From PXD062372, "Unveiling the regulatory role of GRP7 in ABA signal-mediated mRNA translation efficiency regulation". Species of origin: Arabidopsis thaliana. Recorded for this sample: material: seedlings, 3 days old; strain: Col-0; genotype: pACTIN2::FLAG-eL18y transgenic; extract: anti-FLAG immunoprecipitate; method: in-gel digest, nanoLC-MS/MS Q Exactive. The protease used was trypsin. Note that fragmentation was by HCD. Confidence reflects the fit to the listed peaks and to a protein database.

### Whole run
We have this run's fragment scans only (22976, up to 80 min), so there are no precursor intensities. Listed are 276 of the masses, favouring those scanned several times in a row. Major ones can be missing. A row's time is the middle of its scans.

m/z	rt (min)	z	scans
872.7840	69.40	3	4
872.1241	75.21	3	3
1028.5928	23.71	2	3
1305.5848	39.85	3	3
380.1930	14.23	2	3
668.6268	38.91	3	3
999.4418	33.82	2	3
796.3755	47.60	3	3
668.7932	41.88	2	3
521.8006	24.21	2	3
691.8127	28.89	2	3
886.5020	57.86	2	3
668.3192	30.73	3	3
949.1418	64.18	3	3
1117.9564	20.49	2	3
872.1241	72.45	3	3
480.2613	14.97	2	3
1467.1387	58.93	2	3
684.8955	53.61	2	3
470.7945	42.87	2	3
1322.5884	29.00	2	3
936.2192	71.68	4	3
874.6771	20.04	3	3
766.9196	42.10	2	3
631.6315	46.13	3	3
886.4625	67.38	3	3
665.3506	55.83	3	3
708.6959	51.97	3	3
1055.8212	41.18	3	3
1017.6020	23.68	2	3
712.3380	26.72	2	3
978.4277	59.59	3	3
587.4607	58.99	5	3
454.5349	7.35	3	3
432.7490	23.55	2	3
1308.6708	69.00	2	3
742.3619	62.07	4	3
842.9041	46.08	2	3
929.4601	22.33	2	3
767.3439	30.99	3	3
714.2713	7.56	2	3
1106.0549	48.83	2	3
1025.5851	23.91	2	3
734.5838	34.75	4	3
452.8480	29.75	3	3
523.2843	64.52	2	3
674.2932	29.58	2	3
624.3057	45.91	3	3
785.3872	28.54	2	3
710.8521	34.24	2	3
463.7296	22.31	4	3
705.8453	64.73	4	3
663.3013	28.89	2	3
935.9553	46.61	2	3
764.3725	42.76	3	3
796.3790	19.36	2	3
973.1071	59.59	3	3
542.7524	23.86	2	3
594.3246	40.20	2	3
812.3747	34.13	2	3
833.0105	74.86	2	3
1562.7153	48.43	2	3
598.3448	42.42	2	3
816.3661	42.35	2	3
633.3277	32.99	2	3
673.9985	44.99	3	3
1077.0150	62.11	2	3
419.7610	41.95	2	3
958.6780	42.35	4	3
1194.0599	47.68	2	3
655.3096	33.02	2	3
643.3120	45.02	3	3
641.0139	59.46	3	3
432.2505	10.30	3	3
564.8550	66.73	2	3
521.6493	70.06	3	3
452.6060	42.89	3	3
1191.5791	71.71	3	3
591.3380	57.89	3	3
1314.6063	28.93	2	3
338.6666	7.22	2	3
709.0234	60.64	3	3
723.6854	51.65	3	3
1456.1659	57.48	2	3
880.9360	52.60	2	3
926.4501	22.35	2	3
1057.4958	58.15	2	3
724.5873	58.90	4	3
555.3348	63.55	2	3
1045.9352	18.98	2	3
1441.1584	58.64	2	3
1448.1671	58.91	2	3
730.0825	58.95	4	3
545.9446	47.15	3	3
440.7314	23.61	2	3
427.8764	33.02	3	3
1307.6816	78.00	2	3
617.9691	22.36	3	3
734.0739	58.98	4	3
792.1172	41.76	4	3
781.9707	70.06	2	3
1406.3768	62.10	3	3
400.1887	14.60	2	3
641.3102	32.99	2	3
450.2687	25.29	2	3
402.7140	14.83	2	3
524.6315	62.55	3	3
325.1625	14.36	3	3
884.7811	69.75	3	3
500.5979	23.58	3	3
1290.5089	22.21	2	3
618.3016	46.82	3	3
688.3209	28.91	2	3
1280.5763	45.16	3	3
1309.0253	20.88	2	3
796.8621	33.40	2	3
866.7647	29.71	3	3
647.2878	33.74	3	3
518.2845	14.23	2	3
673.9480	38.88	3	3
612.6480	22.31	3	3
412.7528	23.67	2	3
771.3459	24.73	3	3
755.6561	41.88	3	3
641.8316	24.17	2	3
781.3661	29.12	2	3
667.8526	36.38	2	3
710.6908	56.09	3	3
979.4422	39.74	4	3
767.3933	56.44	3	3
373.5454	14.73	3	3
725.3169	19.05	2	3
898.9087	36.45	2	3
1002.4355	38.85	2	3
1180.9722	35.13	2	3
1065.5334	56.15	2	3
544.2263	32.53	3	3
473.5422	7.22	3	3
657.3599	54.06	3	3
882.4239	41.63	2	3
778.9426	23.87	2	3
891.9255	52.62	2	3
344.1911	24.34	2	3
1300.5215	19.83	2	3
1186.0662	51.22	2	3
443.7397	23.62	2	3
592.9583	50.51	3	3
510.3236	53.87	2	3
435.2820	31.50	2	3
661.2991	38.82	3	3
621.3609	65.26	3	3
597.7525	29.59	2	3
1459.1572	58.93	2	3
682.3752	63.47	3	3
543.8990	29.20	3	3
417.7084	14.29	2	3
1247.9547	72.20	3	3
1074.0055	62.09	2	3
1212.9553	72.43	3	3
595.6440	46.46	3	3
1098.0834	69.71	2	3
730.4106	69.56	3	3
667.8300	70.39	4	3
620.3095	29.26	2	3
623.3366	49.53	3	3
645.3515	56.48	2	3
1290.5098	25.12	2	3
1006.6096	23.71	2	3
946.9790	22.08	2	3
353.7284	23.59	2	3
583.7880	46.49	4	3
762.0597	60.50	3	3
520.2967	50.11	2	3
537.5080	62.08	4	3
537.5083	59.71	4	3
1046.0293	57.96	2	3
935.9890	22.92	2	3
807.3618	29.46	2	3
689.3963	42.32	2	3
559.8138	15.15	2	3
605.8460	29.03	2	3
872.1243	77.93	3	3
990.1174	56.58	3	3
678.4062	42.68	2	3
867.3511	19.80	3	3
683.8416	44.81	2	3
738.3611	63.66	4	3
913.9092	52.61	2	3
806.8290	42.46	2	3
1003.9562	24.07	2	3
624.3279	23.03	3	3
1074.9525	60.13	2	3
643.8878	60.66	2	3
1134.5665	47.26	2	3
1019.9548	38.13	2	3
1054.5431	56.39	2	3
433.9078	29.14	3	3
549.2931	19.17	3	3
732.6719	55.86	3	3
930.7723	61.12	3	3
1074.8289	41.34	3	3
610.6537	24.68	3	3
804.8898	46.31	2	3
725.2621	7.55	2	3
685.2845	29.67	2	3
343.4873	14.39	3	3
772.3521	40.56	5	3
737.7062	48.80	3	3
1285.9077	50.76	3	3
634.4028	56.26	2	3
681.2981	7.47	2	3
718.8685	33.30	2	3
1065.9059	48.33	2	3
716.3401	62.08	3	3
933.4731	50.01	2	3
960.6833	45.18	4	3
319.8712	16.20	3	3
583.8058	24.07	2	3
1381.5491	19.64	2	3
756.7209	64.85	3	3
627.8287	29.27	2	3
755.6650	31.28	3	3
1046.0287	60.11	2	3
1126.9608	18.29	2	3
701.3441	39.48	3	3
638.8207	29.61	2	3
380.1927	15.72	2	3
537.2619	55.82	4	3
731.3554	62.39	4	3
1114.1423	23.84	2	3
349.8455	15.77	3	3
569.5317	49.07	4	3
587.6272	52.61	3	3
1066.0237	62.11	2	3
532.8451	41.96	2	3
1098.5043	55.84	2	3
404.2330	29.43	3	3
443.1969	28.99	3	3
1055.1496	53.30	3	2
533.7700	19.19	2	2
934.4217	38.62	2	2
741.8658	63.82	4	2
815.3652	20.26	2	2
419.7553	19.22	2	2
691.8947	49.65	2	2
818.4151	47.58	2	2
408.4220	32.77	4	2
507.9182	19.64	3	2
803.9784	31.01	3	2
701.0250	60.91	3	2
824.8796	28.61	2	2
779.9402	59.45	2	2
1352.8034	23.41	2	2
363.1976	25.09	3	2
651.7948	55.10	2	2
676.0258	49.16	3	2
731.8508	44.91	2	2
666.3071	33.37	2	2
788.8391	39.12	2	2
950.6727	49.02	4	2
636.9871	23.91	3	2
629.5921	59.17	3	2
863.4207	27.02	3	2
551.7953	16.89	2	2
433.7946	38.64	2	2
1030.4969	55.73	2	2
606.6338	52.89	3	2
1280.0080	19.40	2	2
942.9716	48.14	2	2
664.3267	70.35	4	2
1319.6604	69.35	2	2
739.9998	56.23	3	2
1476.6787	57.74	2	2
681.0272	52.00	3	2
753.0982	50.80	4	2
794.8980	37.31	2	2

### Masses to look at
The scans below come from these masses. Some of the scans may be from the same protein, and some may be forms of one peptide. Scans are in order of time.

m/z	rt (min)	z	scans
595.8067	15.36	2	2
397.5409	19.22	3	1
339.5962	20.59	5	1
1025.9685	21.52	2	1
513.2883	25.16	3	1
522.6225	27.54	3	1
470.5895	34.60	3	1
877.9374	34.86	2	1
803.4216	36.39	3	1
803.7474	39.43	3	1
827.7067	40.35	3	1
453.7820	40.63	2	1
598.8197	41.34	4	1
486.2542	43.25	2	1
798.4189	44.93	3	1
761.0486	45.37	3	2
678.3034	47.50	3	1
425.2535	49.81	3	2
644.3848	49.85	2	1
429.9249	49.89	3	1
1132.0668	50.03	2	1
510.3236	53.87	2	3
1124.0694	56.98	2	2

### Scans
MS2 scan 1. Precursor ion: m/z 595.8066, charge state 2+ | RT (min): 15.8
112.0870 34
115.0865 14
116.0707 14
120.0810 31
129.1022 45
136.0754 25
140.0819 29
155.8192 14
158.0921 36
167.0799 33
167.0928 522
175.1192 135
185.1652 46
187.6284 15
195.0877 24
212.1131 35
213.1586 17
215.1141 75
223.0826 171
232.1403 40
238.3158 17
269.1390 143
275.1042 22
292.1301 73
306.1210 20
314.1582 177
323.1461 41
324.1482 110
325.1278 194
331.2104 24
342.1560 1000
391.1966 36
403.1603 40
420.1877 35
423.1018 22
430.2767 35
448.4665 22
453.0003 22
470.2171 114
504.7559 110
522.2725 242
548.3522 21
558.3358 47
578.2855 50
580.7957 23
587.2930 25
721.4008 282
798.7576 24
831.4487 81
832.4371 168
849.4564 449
Best candidate: FH[Carbamidomethyl]QYQVVGR
P(correct): 0.90
From: Large ribosomal subunit protein eL20y (RPL18AB, P51418) (or a close relative)
Annotation: 342.1560 is b2, 849.4564 is y7, 721.4008 is y6, 522.2725 is y8²⁺, 314.1582 is a2, 832.4371 is y7-NH3, 175.1192 is y1, 470.2171 is b3, 324.1482 is b2-H2O, 215.1141 is y2-NH3, 292.1301 is QY internal, 558.3358 is y5, 323.1461 is H[Carbamidomethyl]Q internal, 232.1403 is y2, 391.1966 is YQV internal, 158.0921 is y1-NH3, 420.1877 is QYQ internal, 430.2767 is y4, 112.0870 is imm(R-NH3), 120.0810 is imm(F), 587.2930 is prec-NH3²⁺, 136.0754 is imm(Y), 331.2104 is y3

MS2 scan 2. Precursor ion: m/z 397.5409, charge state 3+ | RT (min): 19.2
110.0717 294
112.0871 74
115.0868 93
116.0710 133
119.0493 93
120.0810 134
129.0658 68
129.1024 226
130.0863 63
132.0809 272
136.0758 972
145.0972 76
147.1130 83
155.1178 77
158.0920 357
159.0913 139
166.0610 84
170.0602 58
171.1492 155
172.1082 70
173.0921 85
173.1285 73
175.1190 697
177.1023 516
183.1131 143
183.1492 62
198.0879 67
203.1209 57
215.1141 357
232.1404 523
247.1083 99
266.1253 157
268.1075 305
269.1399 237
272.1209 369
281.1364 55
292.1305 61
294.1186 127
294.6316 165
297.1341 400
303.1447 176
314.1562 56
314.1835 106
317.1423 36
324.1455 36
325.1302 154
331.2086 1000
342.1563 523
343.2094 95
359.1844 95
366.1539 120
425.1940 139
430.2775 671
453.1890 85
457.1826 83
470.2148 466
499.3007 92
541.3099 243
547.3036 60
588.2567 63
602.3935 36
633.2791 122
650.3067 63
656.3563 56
Best candidate: [Carbamidomethyl]-FHQYQVVGR
P(correct): 0.35
Competing matches: FH[Carbamidomethyl]QYQVVGR - 0.35
From: Large ribosomal subunit protein eL20y (RPL18AB, P51418) (or a close relative), if the peptide is right
Annotation, assuming the first: 331.2086 is y3, 136.0758 is imm(Y), 175.1190 is y1, 430.2775 is y4, 232.1404 is y2, 342.1563 is b2, 177.1023 is a1, 470.2148 is b3, 158.0920 is y1-NH3, 215.1141 is y2-NH3, 110.0717 is imm(H), 541.3099 is y5-NH3, 266.1253 is HQ internal, 120.0810 is imm(F), 633.2791 is b4, 314.1835 is y3-NH3, 453.1890 is b3-NH3, 112.0871 is imm(R-NH3), 292.1305 is QY internal, 324.1455 is b2-H2O, 317.1423 is b4²⁺

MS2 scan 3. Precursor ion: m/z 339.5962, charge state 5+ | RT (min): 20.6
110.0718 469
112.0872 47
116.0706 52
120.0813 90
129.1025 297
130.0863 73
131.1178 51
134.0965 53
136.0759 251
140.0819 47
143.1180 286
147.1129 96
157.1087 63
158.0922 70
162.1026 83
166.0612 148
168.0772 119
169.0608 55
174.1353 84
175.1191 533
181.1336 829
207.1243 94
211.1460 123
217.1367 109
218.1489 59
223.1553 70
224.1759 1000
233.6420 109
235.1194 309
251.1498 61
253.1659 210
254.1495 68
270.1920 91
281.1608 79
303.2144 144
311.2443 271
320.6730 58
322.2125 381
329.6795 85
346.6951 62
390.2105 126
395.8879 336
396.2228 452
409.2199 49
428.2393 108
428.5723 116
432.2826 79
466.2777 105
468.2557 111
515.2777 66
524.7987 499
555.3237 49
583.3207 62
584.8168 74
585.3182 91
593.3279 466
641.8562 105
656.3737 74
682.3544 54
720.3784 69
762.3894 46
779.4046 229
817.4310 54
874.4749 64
Best candidate: IQGIPHLRPSEYKR
P(correct): 0.99
From: Large ribosomal subunit protein eL34z (RPL34A, Q42351)
Annotation: 175.1191 is y1, 524.7987 is y8²⁺, 110.0718 is imm(H), 593.3279 is y9²⁺, 396.2228 is QGIP internal, 395.8879 is y9³⁺, 136.0759 is imm(Y), 779.4046 is y6, 303.2144 is y2, 390.2105 is y6²⁺, 428.5723 is y10³⁺ M+1, 468.2557 is y7²⁺, 233.6420 is y3²⁺, 428.2393 is y10³⁺, 466.2777 is y3, 641.8562 is y10²⁺, 585.3182 is y9-NH3²⁺ M+1, 281.1608 is b3-H2O, 584.8168 is y9-NH3²⁺, 158.0922 is y1-NH3, 157.1087 is y1-H2O, 682.3544 is y5, 112.0872 is imm(R-NH3)

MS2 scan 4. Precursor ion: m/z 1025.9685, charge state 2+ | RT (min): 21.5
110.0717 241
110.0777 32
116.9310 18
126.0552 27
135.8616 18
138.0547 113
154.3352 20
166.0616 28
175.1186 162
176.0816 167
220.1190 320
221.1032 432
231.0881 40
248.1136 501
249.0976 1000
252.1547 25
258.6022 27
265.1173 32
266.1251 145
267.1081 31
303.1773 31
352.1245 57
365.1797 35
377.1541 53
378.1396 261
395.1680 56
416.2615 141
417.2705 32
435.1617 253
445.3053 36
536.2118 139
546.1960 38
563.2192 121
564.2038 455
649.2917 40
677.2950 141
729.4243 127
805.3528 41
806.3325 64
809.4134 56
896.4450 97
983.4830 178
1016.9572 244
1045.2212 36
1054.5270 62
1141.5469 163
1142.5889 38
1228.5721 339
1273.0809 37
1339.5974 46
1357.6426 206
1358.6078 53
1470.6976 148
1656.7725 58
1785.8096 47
Best candidate: QHEGELESSASSTYELQR
P(correct): 0.99
From: Large ribosomal subunit protein P3z (RPP3A, Q9SVZ6)
Annotation: 249.0976 is b2-NH3, 248.1136 is b2-H2O, 564.2038 is b5-NH3, 1228.5721 is y11, 378.1396 is b3-NH3, 435.1617 is b4-NH3, 1016.9572 is prec-H2O²⁺, 110.0717 is imm(H), 983.4830 is y8, 1141.5469 is y10, 175.1186 is y1, 1470.6976 is y13, 266.1251 is b2, 677.2950 is b6-NH3, 416.2615 is y3, 563.2192 is b5-H2O, 896.4450 is y7, 806.3325 is b7-NH3, 1054.5270 is y9, 1656.7725 is y15, 395.1680 is b3, 809.4134 is y6, 377.1541 is b3-H2O, 1785.8096 is y16, 1339.5974 is y12-H2O, 805.3528 is b7-H2O, 265.1173 is TY internal, 303.1773 is y2, 267.1081 is HE internal

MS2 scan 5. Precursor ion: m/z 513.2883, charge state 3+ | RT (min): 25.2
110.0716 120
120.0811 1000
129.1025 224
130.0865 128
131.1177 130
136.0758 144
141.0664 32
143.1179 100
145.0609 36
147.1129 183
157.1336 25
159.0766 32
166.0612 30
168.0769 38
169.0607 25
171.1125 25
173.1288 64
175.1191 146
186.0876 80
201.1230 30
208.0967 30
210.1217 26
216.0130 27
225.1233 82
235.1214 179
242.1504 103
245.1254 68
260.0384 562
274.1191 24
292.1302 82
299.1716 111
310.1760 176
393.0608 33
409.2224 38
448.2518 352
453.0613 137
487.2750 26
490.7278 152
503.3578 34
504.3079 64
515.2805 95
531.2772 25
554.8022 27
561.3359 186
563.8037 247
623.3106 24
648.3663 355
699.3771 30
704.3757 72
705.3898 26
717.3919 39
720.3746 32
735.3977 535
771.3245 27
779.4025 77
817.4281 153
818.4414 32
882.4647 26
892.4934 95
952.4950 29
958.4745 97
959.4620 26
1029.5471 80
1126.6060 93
Relative to scan 3, this peptide measures about 156.10 Da lighter. Shifted by that mass, divided by the ion's charge: scan 3's y2 to 147.1129 (y1 here), y3 to 310.1760 (y2 here), y9²⁺ to 515.2805 (y8²⁺ here), y10²⁺ to 563.8037 (y9²⁺ here).
Best candidate: IQGIPHLRPSEYK
P(correct): 0.99
From: Large ribosomal subunit protein eL34z (RPL34A, Q42351)
Annotation: 563.8037 is y9²⁺, 129.1025 is y1-H2O, 147.1129 is y1, 310.1760 is y2, 136.0758 is imm(Y), 130.0865 is y1-NH3, 110.0716 is imm(H), 299.1716 is b3, 242.1504 is b2, 515.2805 is y8²⁺, 892.4934 is y7, 1126.6060 is y9, 225.1233 is b2-NH3, 1029.5471 is y8, 779.4025 is y6, 704.3757 is y12-NH3²⁺, 504.3079 is PHLR internal, 554.8022 is y9-H2O²⁺

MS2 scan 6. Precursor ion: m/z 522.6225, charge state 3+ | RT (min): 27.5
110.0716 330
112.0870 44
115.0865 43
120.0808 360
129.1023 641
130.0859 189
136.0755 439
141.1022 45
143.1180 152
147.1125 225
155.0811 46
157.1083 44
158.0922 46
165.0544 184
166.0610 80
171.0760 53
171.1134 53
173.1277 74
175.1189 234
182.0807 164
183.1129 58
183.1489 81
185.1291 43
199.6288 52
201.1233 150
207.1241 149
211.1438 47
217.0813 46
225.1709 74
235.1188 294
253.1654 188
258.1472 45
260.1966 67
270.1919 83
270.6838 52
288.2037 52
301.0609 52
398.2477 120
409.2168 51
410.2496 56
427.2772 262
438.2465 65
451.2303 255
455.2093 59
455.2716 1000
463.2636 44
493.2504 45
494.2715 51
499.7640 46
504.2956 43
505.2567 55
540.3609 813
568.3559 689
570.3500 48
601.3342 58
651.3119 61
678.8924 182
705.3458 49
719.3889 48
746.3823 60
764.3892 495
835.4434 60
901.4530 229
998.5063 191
Best candidate: RIQGIPHLRPSEY
P(correct): 0.99
From: Large ribosomal subunit protein eL34z (RPL34A, Q42351)
Annotation: 455.2716 is b4, 540.3609 is a5, 568.3559 is b5, 764.3892 is y6, 136.0755 is imm(Y), 110.0716 is imm(H), 235.1188 is PH internal, 427.2772 is a4, 451.2303 is y7²⁺, 901.4530 is y7, 998.5063 is y8, 253.1654 is b2-NH3, 182.0807 is y1, 143.1180 is GI-CO internal, 207.1241 is PH-CO internal, 398.2477 is b3, 270.1919 is b2, 183.1489 is IP-CO internal, 438.2465 is b4-NH3, 651.3119 is y5, 746.3823 is y6-H2O, 171.1134 is GI internal, 199.6288 is b3²⁺, 211.1438 is IP internal, 217.0813 is SE internal, 112.0870 is imm(R-NH3)

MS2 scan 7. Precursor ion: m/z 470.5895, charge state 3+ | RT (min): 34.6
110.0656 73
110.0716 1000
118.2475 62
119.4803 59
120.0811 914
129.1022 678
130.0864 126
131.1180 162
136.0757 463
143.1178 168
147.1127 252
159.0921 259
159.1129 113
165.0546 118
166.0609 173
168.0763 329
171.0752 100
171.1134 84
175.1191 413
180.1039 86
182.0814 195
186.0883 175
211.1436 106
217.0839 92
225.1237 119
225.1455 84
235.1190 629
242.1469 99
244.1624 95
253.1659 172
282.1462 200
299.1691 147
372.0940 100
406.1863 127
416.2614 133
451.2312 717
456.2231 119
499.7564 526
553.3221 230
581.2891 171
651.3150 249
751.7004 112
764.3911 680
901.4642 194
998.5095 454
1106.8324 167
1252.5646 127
Compared with scan 5, the neutral mass is about 128.10 Da lighter. The peaks in common include that scan's b2 and b3. Shifted by that mass, divided by the ion's charge: that scan's y2 to 182.0814 (y1 here), y6 to 651.3150 (y5 here), y7 to 764.3911 (y6 here), y8 to 901.4642 (y7 here), y8²⁺ to 451.2312 (y7²⁺ here).
Best candidate: IQGIPHLRPSEY
P(correct): 0.99
From: Large ribosomal subunit protein eL34z (RPL34A, Q42351)
Annotation: 110.0716 is imm(H), 451.2312 is y7²⁺, 764.3911 is y6, 235.1190 is PH internal, 499.7564 is y8²⁺, 136.0757 is imm(Y), 998.5095 is y8, 651.3150 is y5, 282.1462 is b3-NH3, 182.0814 is y1, 901.4642 is y7, 186.0883 is QG internal, 143.1178 is GI-CO internal, 299.1691 is b3, 225.1237 is b2-NH3, 211.1436 is IP internal, 242.1469 is b2, 217.0839 is SE internal, 171.1134 is GI internal

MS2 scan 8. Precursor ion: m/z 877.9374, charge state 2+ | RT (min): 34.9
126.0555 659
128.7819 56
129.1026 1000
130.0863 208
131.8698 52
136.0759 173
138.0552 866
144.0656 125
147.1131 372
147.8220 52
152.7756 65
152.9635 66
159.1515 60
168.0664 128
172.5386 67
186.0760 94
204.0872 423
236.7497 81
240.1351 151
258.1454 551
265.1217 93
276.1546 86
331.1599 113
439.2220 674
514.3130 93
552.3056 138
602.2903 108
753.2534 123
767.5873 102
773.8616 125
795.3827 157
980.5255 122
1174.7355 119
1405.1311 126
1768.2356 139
Best candidate: KSN[Deamidated]GQM[Oxidation]LAINEIYEK
P(correct): 0.85
From: Large ribosomal subunit protein eL20y (RPL18AB, P51418)
Annotation: 129.1026 is y1-H2O, 439.2220 is y3, 258.1454 is y2-H2O, 147.1131 is y1, 130.0863 is y1-NH3, 136.0759 is imm(Y), 795.3827 is y6, 552.3056 is y4, 331.1599 is b3, 602.2903 is b11²⁺, 276.1546 is y2

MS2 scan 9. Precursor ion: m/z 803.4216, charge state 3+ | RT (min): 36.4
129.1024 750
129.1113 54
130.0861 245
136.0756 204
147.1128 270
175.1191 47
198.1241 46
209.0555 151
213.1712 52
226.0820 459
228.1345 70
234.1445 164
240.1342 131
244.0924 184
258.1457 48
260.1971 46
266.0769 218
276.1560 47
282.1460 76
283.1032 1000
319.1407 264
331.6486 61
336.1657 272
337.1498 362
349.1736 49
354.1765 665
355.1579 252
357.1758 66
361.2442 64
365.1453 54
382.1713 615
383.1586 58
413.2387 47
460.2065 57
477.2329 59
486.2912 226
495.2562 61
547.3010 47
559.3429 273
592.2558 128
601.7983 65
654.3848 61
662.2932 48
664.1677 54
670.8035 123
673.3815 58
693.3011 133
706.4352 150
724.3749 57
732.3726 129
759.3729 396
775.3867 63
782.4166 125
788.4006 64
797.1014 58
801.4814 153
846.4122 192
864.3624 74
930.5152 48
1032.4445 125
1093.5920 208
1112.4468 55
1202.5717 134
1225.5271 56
Best candidate: KSNGQM[Oxidation]LAINEIYEKNPTTIK
P(correct): 0.99
From: Large ribosomal subunit protein eL20y (RPL18AB, P51418)
Annotation: 129.1024 is y1-H2O, 559.3429 is y5, 147.1128 is y1, 130.0861 is y1-NH3, 1093.5920 is y9, 136.0756 is imm(Y), 846.4122 is b8, 801.4814 is y7, 1202.5717 is b11, 782.4166 is b8-CH4SO, 357.1758 is INE internal, 601.7983 is b11²⁺, 361.2442 is y3, 775.3867 is b7, 331.6486 is b6²⁺, 673.3815 is y6, 930.5152 is y8, 662.2932 is b6, 547.3010 is y9²⁺, 413.2387 is PTTI internal, 198.1241 is b2-H2O, 260.1971 is y2

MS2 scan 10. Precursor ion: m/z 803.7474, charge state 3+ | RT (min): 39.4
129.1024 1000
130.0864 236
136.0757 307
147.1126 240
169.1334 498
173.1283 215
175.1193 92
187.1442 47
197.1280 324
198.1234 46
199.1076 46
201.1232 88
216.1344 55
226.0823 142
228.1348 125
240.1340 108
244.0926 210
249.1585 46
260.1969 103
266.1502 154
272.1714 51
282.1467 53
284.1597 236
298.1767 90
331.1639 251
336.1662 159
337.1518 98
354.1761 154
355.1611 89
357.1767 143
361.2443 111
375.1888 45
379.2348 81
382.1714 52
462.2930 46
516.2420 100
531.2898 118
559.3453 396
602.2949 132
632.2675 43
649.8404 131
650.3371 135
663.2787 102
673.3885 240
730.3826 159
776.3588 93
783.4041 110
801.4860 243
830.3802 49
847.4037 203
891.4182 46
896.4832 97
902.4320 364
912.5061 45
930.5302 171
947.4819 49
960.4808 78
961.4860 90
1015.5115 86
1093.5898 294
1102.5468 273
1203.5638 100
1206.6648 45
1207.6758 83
Compared with scan 9, this peptide measures about 0.98 Da heavier. Shared peaks include scan 9's y1, y2, y3, y5, y6, y7, y8 and y9. Shifted by that mass, divided by the ion's charge: that scan's b6 to 663.2787, b7 to 776.3588, b8 to 847.4037, b11 to 1203.5638, b11²⁺ to 602.2949.
Best candidate: KSN[Deamidated]GQM[Oxidation]LAINEIYEKNPTTIK
P(correct): 0.95
From: Large ribosomal subunit protein eL20y (RPL18AB, P51418)
Annotation: 129.1024 is y1-H2O, 559.3453 is y5, 136.0757 is imm(Y), 1093.5898 is y9, 331.1639 is b3, 801.4860 is y7, 147.1126 is y1, 673.3885 is y6, 130.0864 is y1-NH3, 847.4037 is b8, 930.5302 is y8, 357.1767 is INE internal, 602.2949 is b11²⁺, 361.2443 is y3, 783.4041 is b8-CH4SO, 260.1969 is y2, 663.2787 is b6, 516.2420 is b5, 1203.5638 is b11, 896.4832 is b9-CH4SO, 776.3588 is b7, 961.4860 is b9 M+1, 960.4808 is b9, 216.1344 is b2, 830.3802 is b8-NH3, 462.2930 is y4, 199.1076 is b2-NH3, 198.1234 is b2-H2O, 1206.6648 is y10, 912.5061 is y8-H2O

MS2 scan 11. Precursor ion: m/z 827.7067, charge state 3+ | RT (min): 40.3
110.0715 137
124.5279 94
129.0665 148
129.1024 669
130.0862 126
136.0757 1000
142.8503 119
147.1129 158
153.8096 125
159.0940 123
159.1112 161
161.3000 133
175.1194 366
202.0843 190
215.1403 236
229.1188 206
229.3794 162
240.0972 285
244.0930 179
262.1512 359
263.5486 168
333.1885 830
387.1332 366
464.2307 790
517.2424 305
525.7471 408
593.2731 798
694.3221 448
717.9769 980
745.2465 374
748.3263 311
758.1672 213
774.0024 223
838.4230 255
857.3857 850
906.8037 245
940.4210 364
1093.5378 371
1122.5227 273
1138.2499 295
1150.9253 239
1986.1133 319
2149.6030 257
Best candidate: EYRDTTLNGAVEQM[Oxidation]YTEMASR
P(correct): 0.90
From: Large ribosomal subunit protein eL20y (RPL18AB, P51418) (or a close relative)
Annotation: 136.0757 is imm(Y), 857.3857 is y7, 333.1885 is y3, 593.2731 is y5, 464.2307 is y4, 694.3221 is y6, 525.7471 is b9²⁺, 175.1194 is y1, 940.4210 is y8-CH4SO, 262.1512 is y2, 748.3263 is b6-H2O, 215.1403 is TL internal, 229.1188 is VE internal, 129.0665 is GA internal

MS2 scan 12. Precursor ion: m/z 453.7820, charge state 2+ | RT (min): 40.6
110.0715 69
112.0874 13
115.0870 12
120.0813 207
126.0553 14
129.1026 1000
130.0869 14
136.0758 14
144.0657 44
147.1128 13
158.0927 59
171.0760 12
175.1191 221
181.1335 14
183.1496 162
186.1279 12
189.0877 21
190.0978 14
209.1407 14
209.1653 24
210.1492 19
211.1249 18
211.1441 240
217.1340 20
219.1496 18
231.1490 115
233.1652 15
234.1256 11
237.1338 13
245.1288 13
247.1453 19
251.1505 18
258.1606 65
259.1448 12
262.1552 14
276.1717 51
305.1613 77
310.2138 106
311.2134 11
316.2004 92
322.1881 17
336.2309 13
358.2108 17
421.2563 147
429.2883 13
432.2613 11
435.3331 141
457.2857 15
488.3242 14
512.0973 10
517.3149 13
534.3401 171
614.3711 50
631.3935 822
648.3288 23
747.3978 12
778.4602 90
Best candidate: KFPLVFR
P(correct): 0.99
From: Large ribosomal subunit protein eL20y (RPL18AB, P51418) (or a close relative)
Annotation: 631.3935 is y5, 211.1441 is PL internal, 175.1191 is y1, 120.0813 is imm(F), 534.3401 is y4, 183.1496 is PL-CO internal, 421.2563 is y3, 310.2138 is PLV internal, 316.2004 is y5²⁺, 778.4602 is y6, 305.1613 is y2-NH3, 258.1606 is b2-H2O, 158.0927 is y1-NH3, 276.1717 is b2, 614.3711 is y5-NH3, 217.1340 is FP-CO internal, 247.1453 is VF internal, 219.1496 is VF-CO internal, 358.2108 is b6-NH3²⁺, 322.1881 is y2, 245.1288 is FP internal, 112.0874 is imm(R-NH3), 517.3149 is y4-NH3, 259.1448 is b2-NH3

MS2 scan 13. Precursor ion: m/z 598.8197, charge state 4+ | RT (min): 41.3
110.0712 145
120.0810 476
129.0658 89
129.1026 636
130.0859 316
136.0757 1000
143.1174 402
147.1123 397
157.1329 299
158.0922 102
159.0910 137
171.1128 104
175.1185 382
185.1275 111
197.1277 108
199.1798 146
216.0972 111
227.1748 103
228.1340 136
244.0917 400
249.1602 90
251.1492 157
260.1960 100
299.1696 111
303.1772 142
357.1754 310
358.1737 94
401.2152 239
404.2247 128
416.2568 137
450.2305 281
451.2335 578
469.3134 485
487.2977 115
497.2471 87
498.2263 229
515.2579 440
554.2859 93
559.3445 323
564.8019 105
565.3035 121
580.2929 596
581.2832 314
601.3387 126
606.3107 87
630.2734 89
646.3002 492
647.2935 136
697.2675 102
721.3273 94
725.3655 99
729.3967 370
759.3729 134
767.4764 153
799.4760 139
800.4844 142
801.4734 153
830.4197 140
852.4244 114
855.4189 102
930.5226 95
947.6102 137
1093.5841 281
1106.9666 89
Compared with scan 9, the neutral mass is about 15.99 Da lighter. Recurring here: scan 9's y1, y2, y5, y7, y8 and y9. Shifted by that mass: scan 9's b6 to 646.3002, b8 to 830.4197.
Best candidate: KSNGQMLAINEIYEKNPTTIK
P(correct): 0.99
From: Large ribosomal subunit protein eL20y (RPL18AB, P51418)
Annotation: 136.0757 is imm(Y), 129.1026 is y1-H2O, 646.3002 is b6, 515.2579 is b5, 147.1123 is y1, 559.3445 is y5, 130.0859 is y1-NH3, 357.1754 is INE internal, 1093.5841 is y9, 498.2263 is b5-NH3, 801.4734 is y7, 830.4197 is b8, 759.3729 is b7, 299.1696 is AIN internal, 260.1960 is y2, 930.5226 is y8, 497.2471 is b5-H2O

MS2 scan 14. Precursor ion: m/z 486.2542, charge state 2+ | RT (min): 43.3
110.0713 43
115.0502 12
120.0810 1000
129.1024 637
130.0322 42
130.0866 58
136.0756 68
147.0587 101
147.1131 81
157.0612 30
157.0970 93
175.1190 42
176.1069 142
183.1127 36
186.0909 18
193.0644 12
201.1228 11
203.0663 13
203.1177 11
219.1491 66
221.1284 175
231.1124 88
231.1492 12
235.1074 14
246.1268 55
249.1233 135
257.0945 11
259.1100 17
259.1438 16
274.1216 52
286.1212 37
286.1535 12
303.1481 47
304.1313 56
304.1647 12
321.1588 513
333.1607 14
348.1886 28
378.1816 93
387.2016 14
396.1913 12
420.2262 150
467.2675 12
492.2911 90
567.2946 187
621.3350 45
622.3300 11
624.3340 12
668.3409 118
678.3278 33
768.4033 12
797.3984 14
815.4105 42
Best candidate: GVFTFVC[Propionamide]K
P(correct): 0.90
From: Large ribosomal subunit protein P3z (RPP3A, Q9SVZ6)
Annotation: 120.0810 is imm(F), 129.1024 is a2, 321.1588 is y2, 567.2946 is y4, 221.1284 is FT-CO internal, 420.2262 is y3, 249.1233 is FT internal, 668.3409 is y5, 378.1816 is FTF-H2O internal, 157.0970 is b2, 231.1124 is FT-H2O internal, 147.1131 is y1, 130.0866 is y1-NH3, 304.1313 is y2-NH3, 246.1268 is VC[Propionamide]-CO internal, 274.1216 is VC[Propionamide] internal, 303.1481 is y2-H2O, 815.4105 is y6, 348.1886 is VFT internal, 387.2016 is b4-H2O, 797.3984 is y6-H2O, 304.1647 is b3, 396.1913 is FTF internal, 286.1535 is b3-H2O

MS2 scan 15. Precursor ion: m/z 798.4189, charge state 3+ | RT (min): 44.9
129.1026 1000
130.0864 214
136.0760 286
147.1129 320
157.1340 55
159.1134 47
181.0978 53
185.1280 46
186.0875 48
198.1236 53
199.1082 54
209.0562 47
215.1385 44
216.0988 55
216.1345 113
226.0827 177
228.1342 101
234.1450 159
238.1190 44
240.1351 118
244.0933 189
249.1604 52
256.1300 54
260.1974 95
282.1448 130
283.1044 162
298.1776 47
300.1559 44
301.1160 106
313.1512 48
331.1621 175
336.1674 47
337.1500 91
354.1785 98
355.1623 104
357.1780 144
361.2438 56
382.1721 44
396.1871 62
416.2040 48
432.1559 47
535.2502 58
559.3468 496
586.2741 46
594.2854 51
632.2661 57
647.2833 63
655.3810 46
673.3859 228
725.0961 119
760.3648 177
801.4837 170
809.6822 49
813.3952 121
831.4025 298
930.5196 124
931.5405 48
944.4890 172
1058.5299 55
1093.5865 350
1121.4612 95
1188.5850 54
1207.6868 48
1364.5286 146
Relative to scan 13, this peptide measures about 0.99 Da heavier. Recurring here: scan 13's y1, y2, y5, y7, y8 and y9. Shifted by that mass: scan 13's b6 to 647.2833, b7 to 760.3648, b8 to 831.4025.
Best candidate: KSN[Deamidated]GQMLAINEIYEKNPTTIK
P(correct): 0.95
From: Large ribosomal subunit protein eL20y (RPL18AB, P51418)
Annotation: 129.1026 is y1-H2O, 559.3468 is y5, 1093.5865 is y9, 147.1129 is y1, 831.4025 is b8, 136.0760 is imm(Y), 673.3859 is y6, 130.0864 is y1-NH3, 244.0933 is NE internal, 226.0827 is NE-H2O internal, 760.3648 is b7, 331.1621 is b3, 944.4890 is b9, 801.4837 is y7, 357.1780 is INE internal, 282.1448 is PTT-H2O internal, 930.5196 is y8, 813.3952 is b8-H2O, 216.1345 is b2, 301.1160 is N[Deamidated]GQ internal, 228.1342 is IN internal, 260.1974 is y2, 647.2833 is b6, 535.2502 is YEKN internal, 361.2438 is y3, 157.1340 is LA-CO internal, 216.0988 is NE-CO internal, 1058.5299 is b10, 199.1082 is b2-NH3, 198.1236 is b2-H2O, 594.2854 is b11²⁺, 416.2040 is b8²⁺, 313.1512 is b3-H2O, 186.0875 is GQ internal, 432.1559 is N[Deamidated]GQM internal, 185.1280 is LA internal, 655.3810 is y6-H2O, 215.1385 is TI internal, 300.1559 is PTT internal

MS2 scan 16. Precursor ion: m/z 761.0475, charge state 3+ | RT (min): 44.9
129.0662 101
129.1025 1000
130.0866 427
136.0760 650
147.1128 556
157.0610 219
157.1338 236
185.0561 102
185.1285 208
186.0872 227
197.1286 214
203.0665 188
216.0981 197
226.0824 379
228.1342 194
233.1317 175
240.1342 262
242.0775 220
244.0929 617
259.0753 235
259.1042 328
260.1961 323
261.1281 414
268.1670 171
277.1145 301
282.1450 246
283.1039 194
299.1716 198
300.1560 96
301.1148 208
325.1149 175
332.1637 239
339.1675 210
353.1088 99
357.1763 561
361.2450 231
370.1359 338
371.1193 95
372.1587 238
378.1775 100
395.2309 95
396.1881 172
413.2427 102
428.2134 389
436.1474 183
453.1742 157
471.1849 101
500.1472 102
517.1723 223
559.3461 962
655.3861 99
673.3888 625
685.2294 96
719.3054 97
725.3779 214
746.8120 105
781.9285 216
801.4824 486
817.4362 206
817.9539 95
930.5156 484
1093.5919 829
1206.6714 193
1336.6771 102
Against scan 10, the neutral mass is about 128.10 Da lighter. Shared peaks include scan 10's y2, y3, y5, y6, y7, y8, y9 and y10. Moved by the same mass: scan 10's b3 to 203.0665 (b2 here), b8 to 719.3054 (b7 here).
Best candidate: SN[Deamidated]GQM[Oxidation]LAINEIYEKNPTTIK
P(correct): 0.98
From: Large ribosomal subunit protein eL20y (RPL18AB, P51418)
Annotation: 129.1025 is y1-H2O, 559.3461 is y5, 1093.5919 is y9, 136.0760 is imm(Y), 673.3888 is y6, 244.0929 is NE internal, 357.1763 is INE internal, 147.1128 is y1, 801.4824 is y7, 930.5156 is y8, 130.0866 is y1-NH3, 261.1281 is M[Oxidation]L internal, 428.2134 is AINE internal, 226.0824 is NE-H2O internal, 370.1359 is b4-H2O, 260.1961 is y2, 282.1450 is PTT-H2O internal, 332.1637 is M[Oxidation]LA internal, 157.1338 is LA-CO internal, 361.2450 is y3, 186.0872 is GQ internal, 517.1723 is b5-H2O, 242.0775 is b3-H2O, 781.9285 is y13²⁺, 725.3779 is y12²⁺, 339.1675 is INE-H2O internal, 301.1148 is N[Deamidated]GQ internal, 185.1285 is LA internal, 817.4362 is y14²⁺, 299.1716 is AIN internal, 216.0981 is NE-CO internal, 228.1342 is IN internal, 1206.6714 is y10, 203.0665 is b2, 233.1317 is M[Oxidation]L-CO internal, 185.0561 is b2-H2O, 413.2427 is PTTI internal, 471.1849 is b5-CH4SO, 655.3861 is y6-H2O, 719.3054 is b7, 300.1560 is PTT internal, 371.1193 is b4-NH3

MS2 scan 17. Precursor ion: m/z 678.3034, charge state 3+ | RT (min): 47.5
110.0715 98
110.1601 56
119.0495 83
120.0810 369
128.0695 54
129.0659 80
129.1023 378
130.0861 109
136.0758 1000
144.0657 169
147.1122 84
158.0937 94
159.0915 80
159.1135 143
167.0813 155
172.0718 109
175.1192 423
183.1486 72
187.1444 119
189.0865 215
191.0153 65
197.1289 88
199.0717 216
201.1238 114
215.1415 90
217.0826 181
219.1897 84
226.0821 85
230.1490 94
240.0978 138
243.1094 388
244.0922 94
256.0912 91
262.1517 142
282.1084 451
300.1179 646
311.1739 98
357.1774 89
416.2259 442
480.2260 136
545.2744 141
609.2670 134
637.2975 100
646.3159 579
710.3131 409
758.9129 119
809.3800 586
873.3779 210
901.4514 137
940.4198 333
Best candidate: DTTLNGAVEQMYTEM[Oxidation]ASR
P(correct): 0.90
From: Large ribosomal subunit protein eL20y (RPL18AB, P51418) (or a close relative)
Annotation: 136.0758 is imm(Y), 300.1179 is b3-H2O, 809.3800 is y7-CH4SO, 646.3159 is y6-CH4SO, 416.2259 is y4-CH4SO, 175.1192 is y1, 710.3131 is y6, 243.1094 is NGA internal, 940.4198 is y8-CH4SO, 199.0717 is b2-H2O, 189.0865 is a2, 873.3779 is y7, 217.0826 is b2, 262.1517 is y2, 480.2260 is y4, 609.2670 is y5, 158.0937 is y1-NH3, 357.1774 is VEQ internal

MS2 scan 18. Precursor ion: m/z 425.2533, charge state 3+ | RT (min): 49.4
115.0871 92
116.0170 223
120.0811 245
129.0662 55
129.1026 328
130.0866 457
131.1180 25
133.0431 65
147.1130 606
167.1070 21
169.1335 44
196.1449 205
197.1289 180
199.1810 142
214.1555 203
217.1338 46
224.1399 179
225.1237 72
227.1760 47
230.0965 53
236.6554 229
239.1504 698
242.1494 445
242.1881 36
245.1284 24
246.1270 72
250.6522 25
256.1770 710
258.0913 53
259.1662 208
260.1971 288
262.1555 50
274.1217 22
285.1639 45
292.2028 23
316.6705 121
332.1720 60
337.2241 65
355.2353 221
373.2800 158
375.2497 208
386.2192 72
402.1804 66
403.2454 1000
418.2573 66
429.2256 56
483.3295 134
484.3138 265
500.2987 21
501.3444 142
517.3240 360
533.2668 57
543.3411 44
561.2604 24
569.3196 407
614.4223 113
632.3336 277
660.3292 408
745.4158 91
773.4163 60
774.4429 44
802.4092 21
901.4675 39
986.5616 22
Best candidate: VRFPC[Carbamidomethyl]IQIIK
P(correct): 0.99
From: Large ribosomal subunit protein eL20y (RPL18AB, P51418) (or a close relative)
Annotation: 403.2454 is b3, 256.1770 is b2, 239.1504 is b2-NH3, 147.1130 is y1, 130.0866 is y1-NH3, 242.1494 is IQ internal, 660.3292 is b5, 129.1026 is y1-H2O, 260.1971 is y2, 632.3336 is a5, 484.3138 is y4-NH3, 120.0811 is b2-NH3²⁺, 355.2353 is IQI internal, 375.2497 is a3, 214.1555 is IQ-CO internal, 373.2800 is y3, 199.1810 is II-CO internal, 501.3444 is y4, 483.3295 is y4-H2O, 614.4223 is y5, 745.4158 is a6, 246.1270 is C[Carbamidomethyl]I-CO internal, 386.2192 is b3-NH3, 402.1804 is C[Carbamidomethyl]IQ internal, 133.0431 is imm(C(cam)), 773.4163 is b6, 258.0913 is PC[Carbamidomethyl] internal, 230.0965 is PC[Carbamidomethyl]-CO internal, 227.1760 is II internal, 217.1338 is FP-CO internal, 774.4429 is y6, 901.4675 is b7, 242.1881 is y2-H2O, 250.6522 is b4²⁺, 561.2604 is RFPC[Carbamidomethyl] internal, 245.1284 is FP internal, 274.1217 is C[Carbamidomethyl]I internal, 500.2987 is b4

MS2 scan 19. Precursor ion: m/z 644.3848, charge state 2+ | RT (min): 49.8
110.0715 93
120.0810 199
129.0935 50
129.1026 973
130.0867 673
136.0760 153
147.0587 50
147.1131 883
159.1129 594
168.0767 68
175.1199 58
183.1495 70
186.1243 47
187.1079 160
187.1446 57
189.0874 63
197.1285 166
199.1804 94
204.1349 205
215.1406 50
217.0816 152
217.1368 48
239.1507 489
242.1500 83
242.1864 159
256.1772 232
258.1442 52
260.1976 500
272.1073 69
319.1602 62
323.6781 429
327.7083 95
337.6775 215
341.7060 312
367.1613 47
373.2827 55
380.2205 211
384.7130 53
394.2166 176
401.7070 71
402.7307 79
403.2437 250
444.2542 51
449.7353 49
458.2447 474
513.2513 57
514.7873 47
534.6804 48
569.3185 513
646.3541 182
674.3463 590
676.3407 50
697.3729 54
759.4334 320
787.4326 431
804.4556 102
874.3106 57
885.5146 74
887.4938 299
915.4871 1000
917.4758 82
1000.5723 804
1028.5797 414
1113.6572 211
Against scan 18, the neutral mass is about 14.02 Da heavier. Recurring here: scan 18's b2, b3, y1, y2 and y3. Shifted by that mass: scan 18's b5 to 674.3463, b6 to 787.4326, b7 to 915.4871.
Best candidate: VRFPC[Propionamide]IQIIK
P(correct): 0.75
From: Large ribosomal subunit protein eL20y (RPL18AB, P51418) (or a close relative), if the peptide is right
Annotation: 915.4871 is b7, 129.1026 is y1-H2O, 147.1131 is y1, 1000.5723 is a8, 130.0867 is y1-NH3, 674.3463 is b5, 260.1976 is y2, 239.1507 is b2-NH3, 458.2447 is b7²⁺, 787.4326 is b6, 1028.5797 is b8, 759.4334 is a6, 887.4938 is a7, 403.2437 is b3, 256.1772 is b2, 337.6775 is b5²⁺, 120.0810 is imm(F), 646.3541 is a5, 394.2166 is b6²⁺, 242.1864 is y2-H2O, 242.1500 is IQ internal, 885.5146 is y7, 272.1073 is PC[Propionamide] internal, 513.2513 is PC[Propionamide]IQ internal, 373.2827 is y3, 449.7353 is b7-NH3²⁺, 514.7873 is b8²⁺

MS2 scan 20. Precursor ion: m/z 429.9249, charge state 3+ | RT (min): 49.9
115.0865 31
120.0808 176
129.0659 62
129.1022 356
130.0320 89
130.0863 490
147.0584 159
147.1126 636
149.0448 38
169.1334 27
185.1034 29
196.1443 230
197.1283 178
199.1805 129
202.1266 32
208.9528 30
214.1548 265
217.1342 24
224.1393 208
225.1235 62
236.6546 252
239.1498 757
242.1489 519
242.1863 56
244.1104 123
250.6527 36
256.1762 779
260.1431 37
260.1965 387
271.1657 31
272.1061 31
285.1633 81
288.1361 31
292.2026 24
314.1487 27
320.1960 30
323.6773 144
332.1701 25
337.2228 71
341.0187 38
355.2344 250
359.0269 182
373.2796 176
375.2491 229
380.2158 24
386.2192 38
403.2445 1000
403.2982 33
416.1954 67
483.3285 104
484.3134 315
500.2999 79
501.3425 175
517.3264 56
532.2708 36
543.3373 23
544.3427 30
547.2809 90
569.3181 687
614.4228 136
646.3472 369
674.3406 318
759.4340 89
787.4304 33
Compared with scan 18, the neutral mass is about 14.01 Da heavier. Recurring here: scan 18's b3, b4, b4²⁺, y1, y2, y3, y4 and y5. Moved by the same mass: that scan's b5 to 674.3406, b6 to 787.4304.
Best candidate: VRFPC[Propionamide]IQIIK
P(correct): 0.90
From: Large ribosomal subunit protein eL20y (RPL18AB, P51418) (or a close relative)
Annotation: 403.2445 is b3, 256.1762 is b2, 239.1498 is b2-NH3, 147.1126 is y1, 242.1489 is IQ internal, 130.0863 is y1-NH3, 260.1965 is y2, 646.3472 is a5, 129.1022 is y1-H2O, 674.3406 is b5, 484.3134 is y4-NH3, 214.1548 is IQ-CO internal, 355.2344 is IQI internal, 375.2491 is a3, 373.2796 is y3, 120.0808 is b2-NH3²⁺, 501.3425 is y4, 614.4228 is y5, 244.1104 is PC[Propionamide]-CO internal, 483.3285 is y4-H2O, 759.4340 is a6, 500.2999 is b4, 416.1954 is C[Propionamide]IQ internal, 242.1863 is y2-H2O, 386.2192 is b3-NH3, 260.1431 is C[Propionamide]I-CO internal, 250.6527 is b4²⁺, 787.4304 is b6, 202.1266 is b3²⁺, 272.1061 is PC[Propionamide] internal, 288.1361 is C[Propionamide]I internal

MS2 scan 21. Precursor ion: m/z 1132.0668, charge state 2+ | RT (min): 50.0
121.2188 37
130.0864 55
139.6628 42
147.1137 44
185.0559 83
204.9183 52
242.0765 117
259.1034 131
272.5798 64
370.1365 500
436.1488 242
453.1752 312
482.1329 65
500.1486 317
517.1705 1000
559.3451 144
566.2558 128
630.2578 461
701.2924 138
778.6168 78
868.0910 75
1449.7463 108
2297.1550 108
Best candidate: SN[Ammonia-loss]GQM[Oxidation]LAINEIYEKNPTTIK
P(correct): 0.40
From: Large ribosomal subunit protein eL20y (RPL18AB, P51418), if the peptide is right
Annotation: 517.1705 is b5, 370.1365 is b4, 630.2578 is b6, 500.1486 is b5-NH3, 453.1752 is b5-CH4SO, 559.3451 is y5, 701.2924 is b7, 566.2558 is b6-CH4SO, 242.0765 is b3, 1449.7463 is y12, 185.0559 is b2, 130.0864 is y1-NH3, 147.1137 is y1

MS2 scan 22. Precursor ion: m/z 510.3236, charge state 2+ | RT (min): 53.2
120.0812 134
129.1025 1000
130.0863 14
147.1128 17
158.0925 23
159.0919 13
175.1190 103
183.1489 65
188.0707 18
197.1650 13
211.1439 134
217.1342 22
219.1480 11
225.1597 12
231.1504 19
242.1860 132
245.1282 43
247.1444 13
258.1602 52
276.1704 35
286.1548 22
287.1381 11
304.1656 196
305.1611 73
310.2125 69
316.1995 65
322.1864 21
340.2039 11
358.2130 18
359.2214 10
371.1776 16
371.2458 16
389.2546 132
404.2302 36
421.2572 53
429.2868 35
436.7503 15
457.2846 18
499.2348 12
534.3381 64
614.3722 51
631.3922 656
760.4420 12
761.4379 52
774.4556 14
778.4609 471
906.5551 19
Against scan 12, the neutral mass is about 113.08 Da heavier. The peaks in common include scan 12's y1, y2, y3, y4, y5, y5²⁺ and y6. Moved by the same mass: that scan's b2 to 389.2546 (b3 here).
Best candidate: IKFPLVFR
P(correct): 0.99
From: Large ribosomal subunit protein eL20y (RPL18AB, P51418) (or a close relative)
Annotation: 631.3922 is y5, 778.4609 is y6, 120.0812 is imm(F), 211.1439 is PL internal, 389.2546 is b3, 242.1860 is b2, 175.1190 is y1, 305.1611 is y2-NH3, 310.2125 is PLV internal, 316.1995 is y5²⁺, 183.1489 is PL-CO internal, 534.3381 is y4, 421.2572 is y3, 761.4379 is y6-NH3, 245.1282 is FP internal, 404.2302 is y3-NH3, 276.1704 is KF internal, 158.0925 is y1-NH3, 217.1342 is FP-CO internal, 322.1864 is y2, 906.5551 is y7, 358.2130 is FPL internal, 371.2458 is b3-H2O, 247.1444 is VF internal, 225.1597 is b2-NH3, 219.1480 is VF-CO internal

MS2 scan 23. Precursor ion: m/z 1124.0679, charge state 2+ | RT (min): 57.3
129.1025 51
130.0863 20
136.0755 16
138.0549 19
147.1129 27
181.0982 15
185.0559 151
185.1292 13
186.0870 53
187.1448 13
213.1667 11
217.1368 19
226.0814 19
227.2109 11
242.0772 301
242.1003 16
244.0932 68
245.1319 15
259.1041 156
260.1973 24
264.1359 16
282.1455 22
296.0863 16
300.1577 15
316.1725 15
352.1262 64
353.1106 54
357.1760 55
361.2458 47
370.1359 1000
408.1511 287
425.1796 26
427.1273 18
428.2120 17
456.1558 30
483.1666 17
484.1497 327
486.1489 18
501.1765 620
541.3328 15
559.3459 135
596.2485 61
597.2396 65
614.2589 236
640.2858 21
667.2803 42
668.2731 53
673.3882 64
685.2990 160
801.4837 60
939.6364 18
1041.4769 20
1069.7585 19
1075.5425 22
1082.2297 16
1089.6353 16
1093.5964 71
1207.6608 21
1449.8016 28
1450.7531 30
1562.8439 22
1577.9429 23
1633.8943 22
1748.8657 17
Against scan 13, this peptide measures about 145.13 Da lighter. Recurring here: that scan's y1, y2, y5, y7 and y9. Moved by the same mass: that scan's b5 to 370.1359 (b4 here), b6 to 501.1765 (b5 here), b7 to 614.2589 (b6 here), b8 to 685.2990 (b7 here).
Best candidate: SN[Ammonia-loss]GQMLAINEIYEKNPTTIK
P(correct): 0.70
From: Large ribosomal subunit protein eL20y (RPL18AB, P51418), if the peptide is right
Annotation: 370.1359 is b4, 501.1765 is b5, 484.1497 is b5-NH3, 242.0772 is b3, 614.2589 is b6, 685.2990 is b7, 185.0559 is b2, 559.3459 is y5, 1093.5964 is y9, 244.0932 is NE internal, 597.2396 is b6-NH3, 673.3882 is y6, 352.1262 is b4-H2O, 596.2485 is b6-H2O, 801.4837 is y7, 357.1760 is INE internal, 353.1106 is b4-NH3, 668.2731 is b7-NH3, 186.0870 is GQ internal, 129.1025 is y1-H2O, 361.2458 is y3, 147.1129 is y1, 260.1973 is y2, 282.1455 is PTT-H2O internal, 1633.8943 is y14, 1562.8439 is y13, 130.0863 is y1-NH3, 1041.4769 is b10, 226.0814 is NE-H2O internal, 217.1368 is ML-CO internal, 483.1666 is b5-H2O, 428.2120 is AINE internal, 136.0755 is imm(Y), 300.1577 is PTT internal, 245.1319 is ML internal, 541.3328 is y5-H2O, 185.1292 is LA internal

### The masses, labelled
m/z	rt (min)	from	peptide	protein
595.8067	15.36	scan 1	FH[Carbamidomethyl]QYQVVGR	RPL18AB (or a close relative)
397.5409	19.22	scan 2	[Carbamidomethyl]-FHQYQVVGR (only a guess)	RPL18AB (or a close relative), if the peptide is right
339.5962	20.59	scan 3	IQGIPHLRPSEYKR	RPL34A
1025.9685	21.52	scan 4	QHEGELESSASSTYELQR	RPP3A
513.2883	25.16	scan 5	IQGIPHLRPSEYK	RPL34A
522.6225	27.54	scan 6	RIQGIPHLRPSEY	RPL34A
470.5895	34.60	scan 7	IQGIPHLRPSEY	RPL34A
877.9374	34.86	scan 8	KSN[Deamidated]GQM[Oxidation]LAINEIYEK	RPL18AB
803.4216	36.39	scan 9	KSNGQM[Oxidation]LAINEIYEKNPTTIK	RPL18AB
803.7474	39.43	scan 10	KSN[Deamidated]GQM[Oxidation]LAINEIYEKNPTTIK	RPL18AB
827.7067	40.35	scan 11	EYRDTTLNGAVEQM[Oxidation]YTEMASR	RPL18AB (or a close relative)
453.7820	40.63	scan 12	KFPLVFR	RPL18AB (or a close relative)
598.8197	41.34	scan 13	KSNGQMLAINEIYEKNPTTIK	RPL18AB
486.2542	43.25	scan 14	GVFTFVC[Propionamide]K	RPP3A
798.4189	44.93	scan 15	KSN[Deamidated]GQMLAINEIYEKNPTTIK	RPL18AB
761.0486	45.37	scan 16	SN[Deamidated]GQM[Oxidation]LAINEIYEKNPTTIK	RPL18AB
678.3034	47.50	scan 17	DTTLNGAVEQMYTEM[Oxidation]ASR	RPL18AB (or a close relative)
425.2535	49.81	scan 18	VRFPC[Carbamidomethyl]IQIIK	RPL18AB (or a close relative)
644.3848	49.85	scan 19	VRFPC[Propionamide]IQIIK (uncertain)	RPL18AB (or a close relative), if the peptide is right
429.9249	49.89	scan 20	VRFPC[Propionamide]IQIIK	RPL18AB (or a close relative)
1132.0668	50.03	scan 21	SN[Ammonia-loss]GQM[Oxidation]LAINEIYEKNPTTIK (only a guess)	RPL18AB, if the peptide is right
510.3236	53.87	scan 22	IKFPLVFR	RPL18AB (or a close relative)
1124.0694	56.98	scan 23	SN[Ammonia-loss]GQMLAINEIYEKNPTTIK (uncertain)	RPL18AB, if the peptide is right

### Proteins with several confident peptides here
- Scans 1, 8, 9, 10, 11, 12, 13, 15, 16, 17, 18, 20 and 22: 9 peptides of Large ribosomal subunit protein eL20y (RPL18AB, P51418). These scans cover residues 6-14, 55-75, 95-115, 118-127 and 149-156 of its 178 residues. 6 of the peptides could also come from a close relative. Scans 2, 19, 21 and 23 may belong here too.
- Scans 3, 5, 6 and 7: 4 peptides of Large ribosomal subunit protein eL34z (RPL34A, Q42351). These scans cover residues 50-64 of its 120 residues.
- Scans 4 and 14: 2 peptides of Large ribosomal subunit protein P3z (RPP3A, Q9SVZ6). These scans cover residues 2-9 and 19-36 of its 119 residues.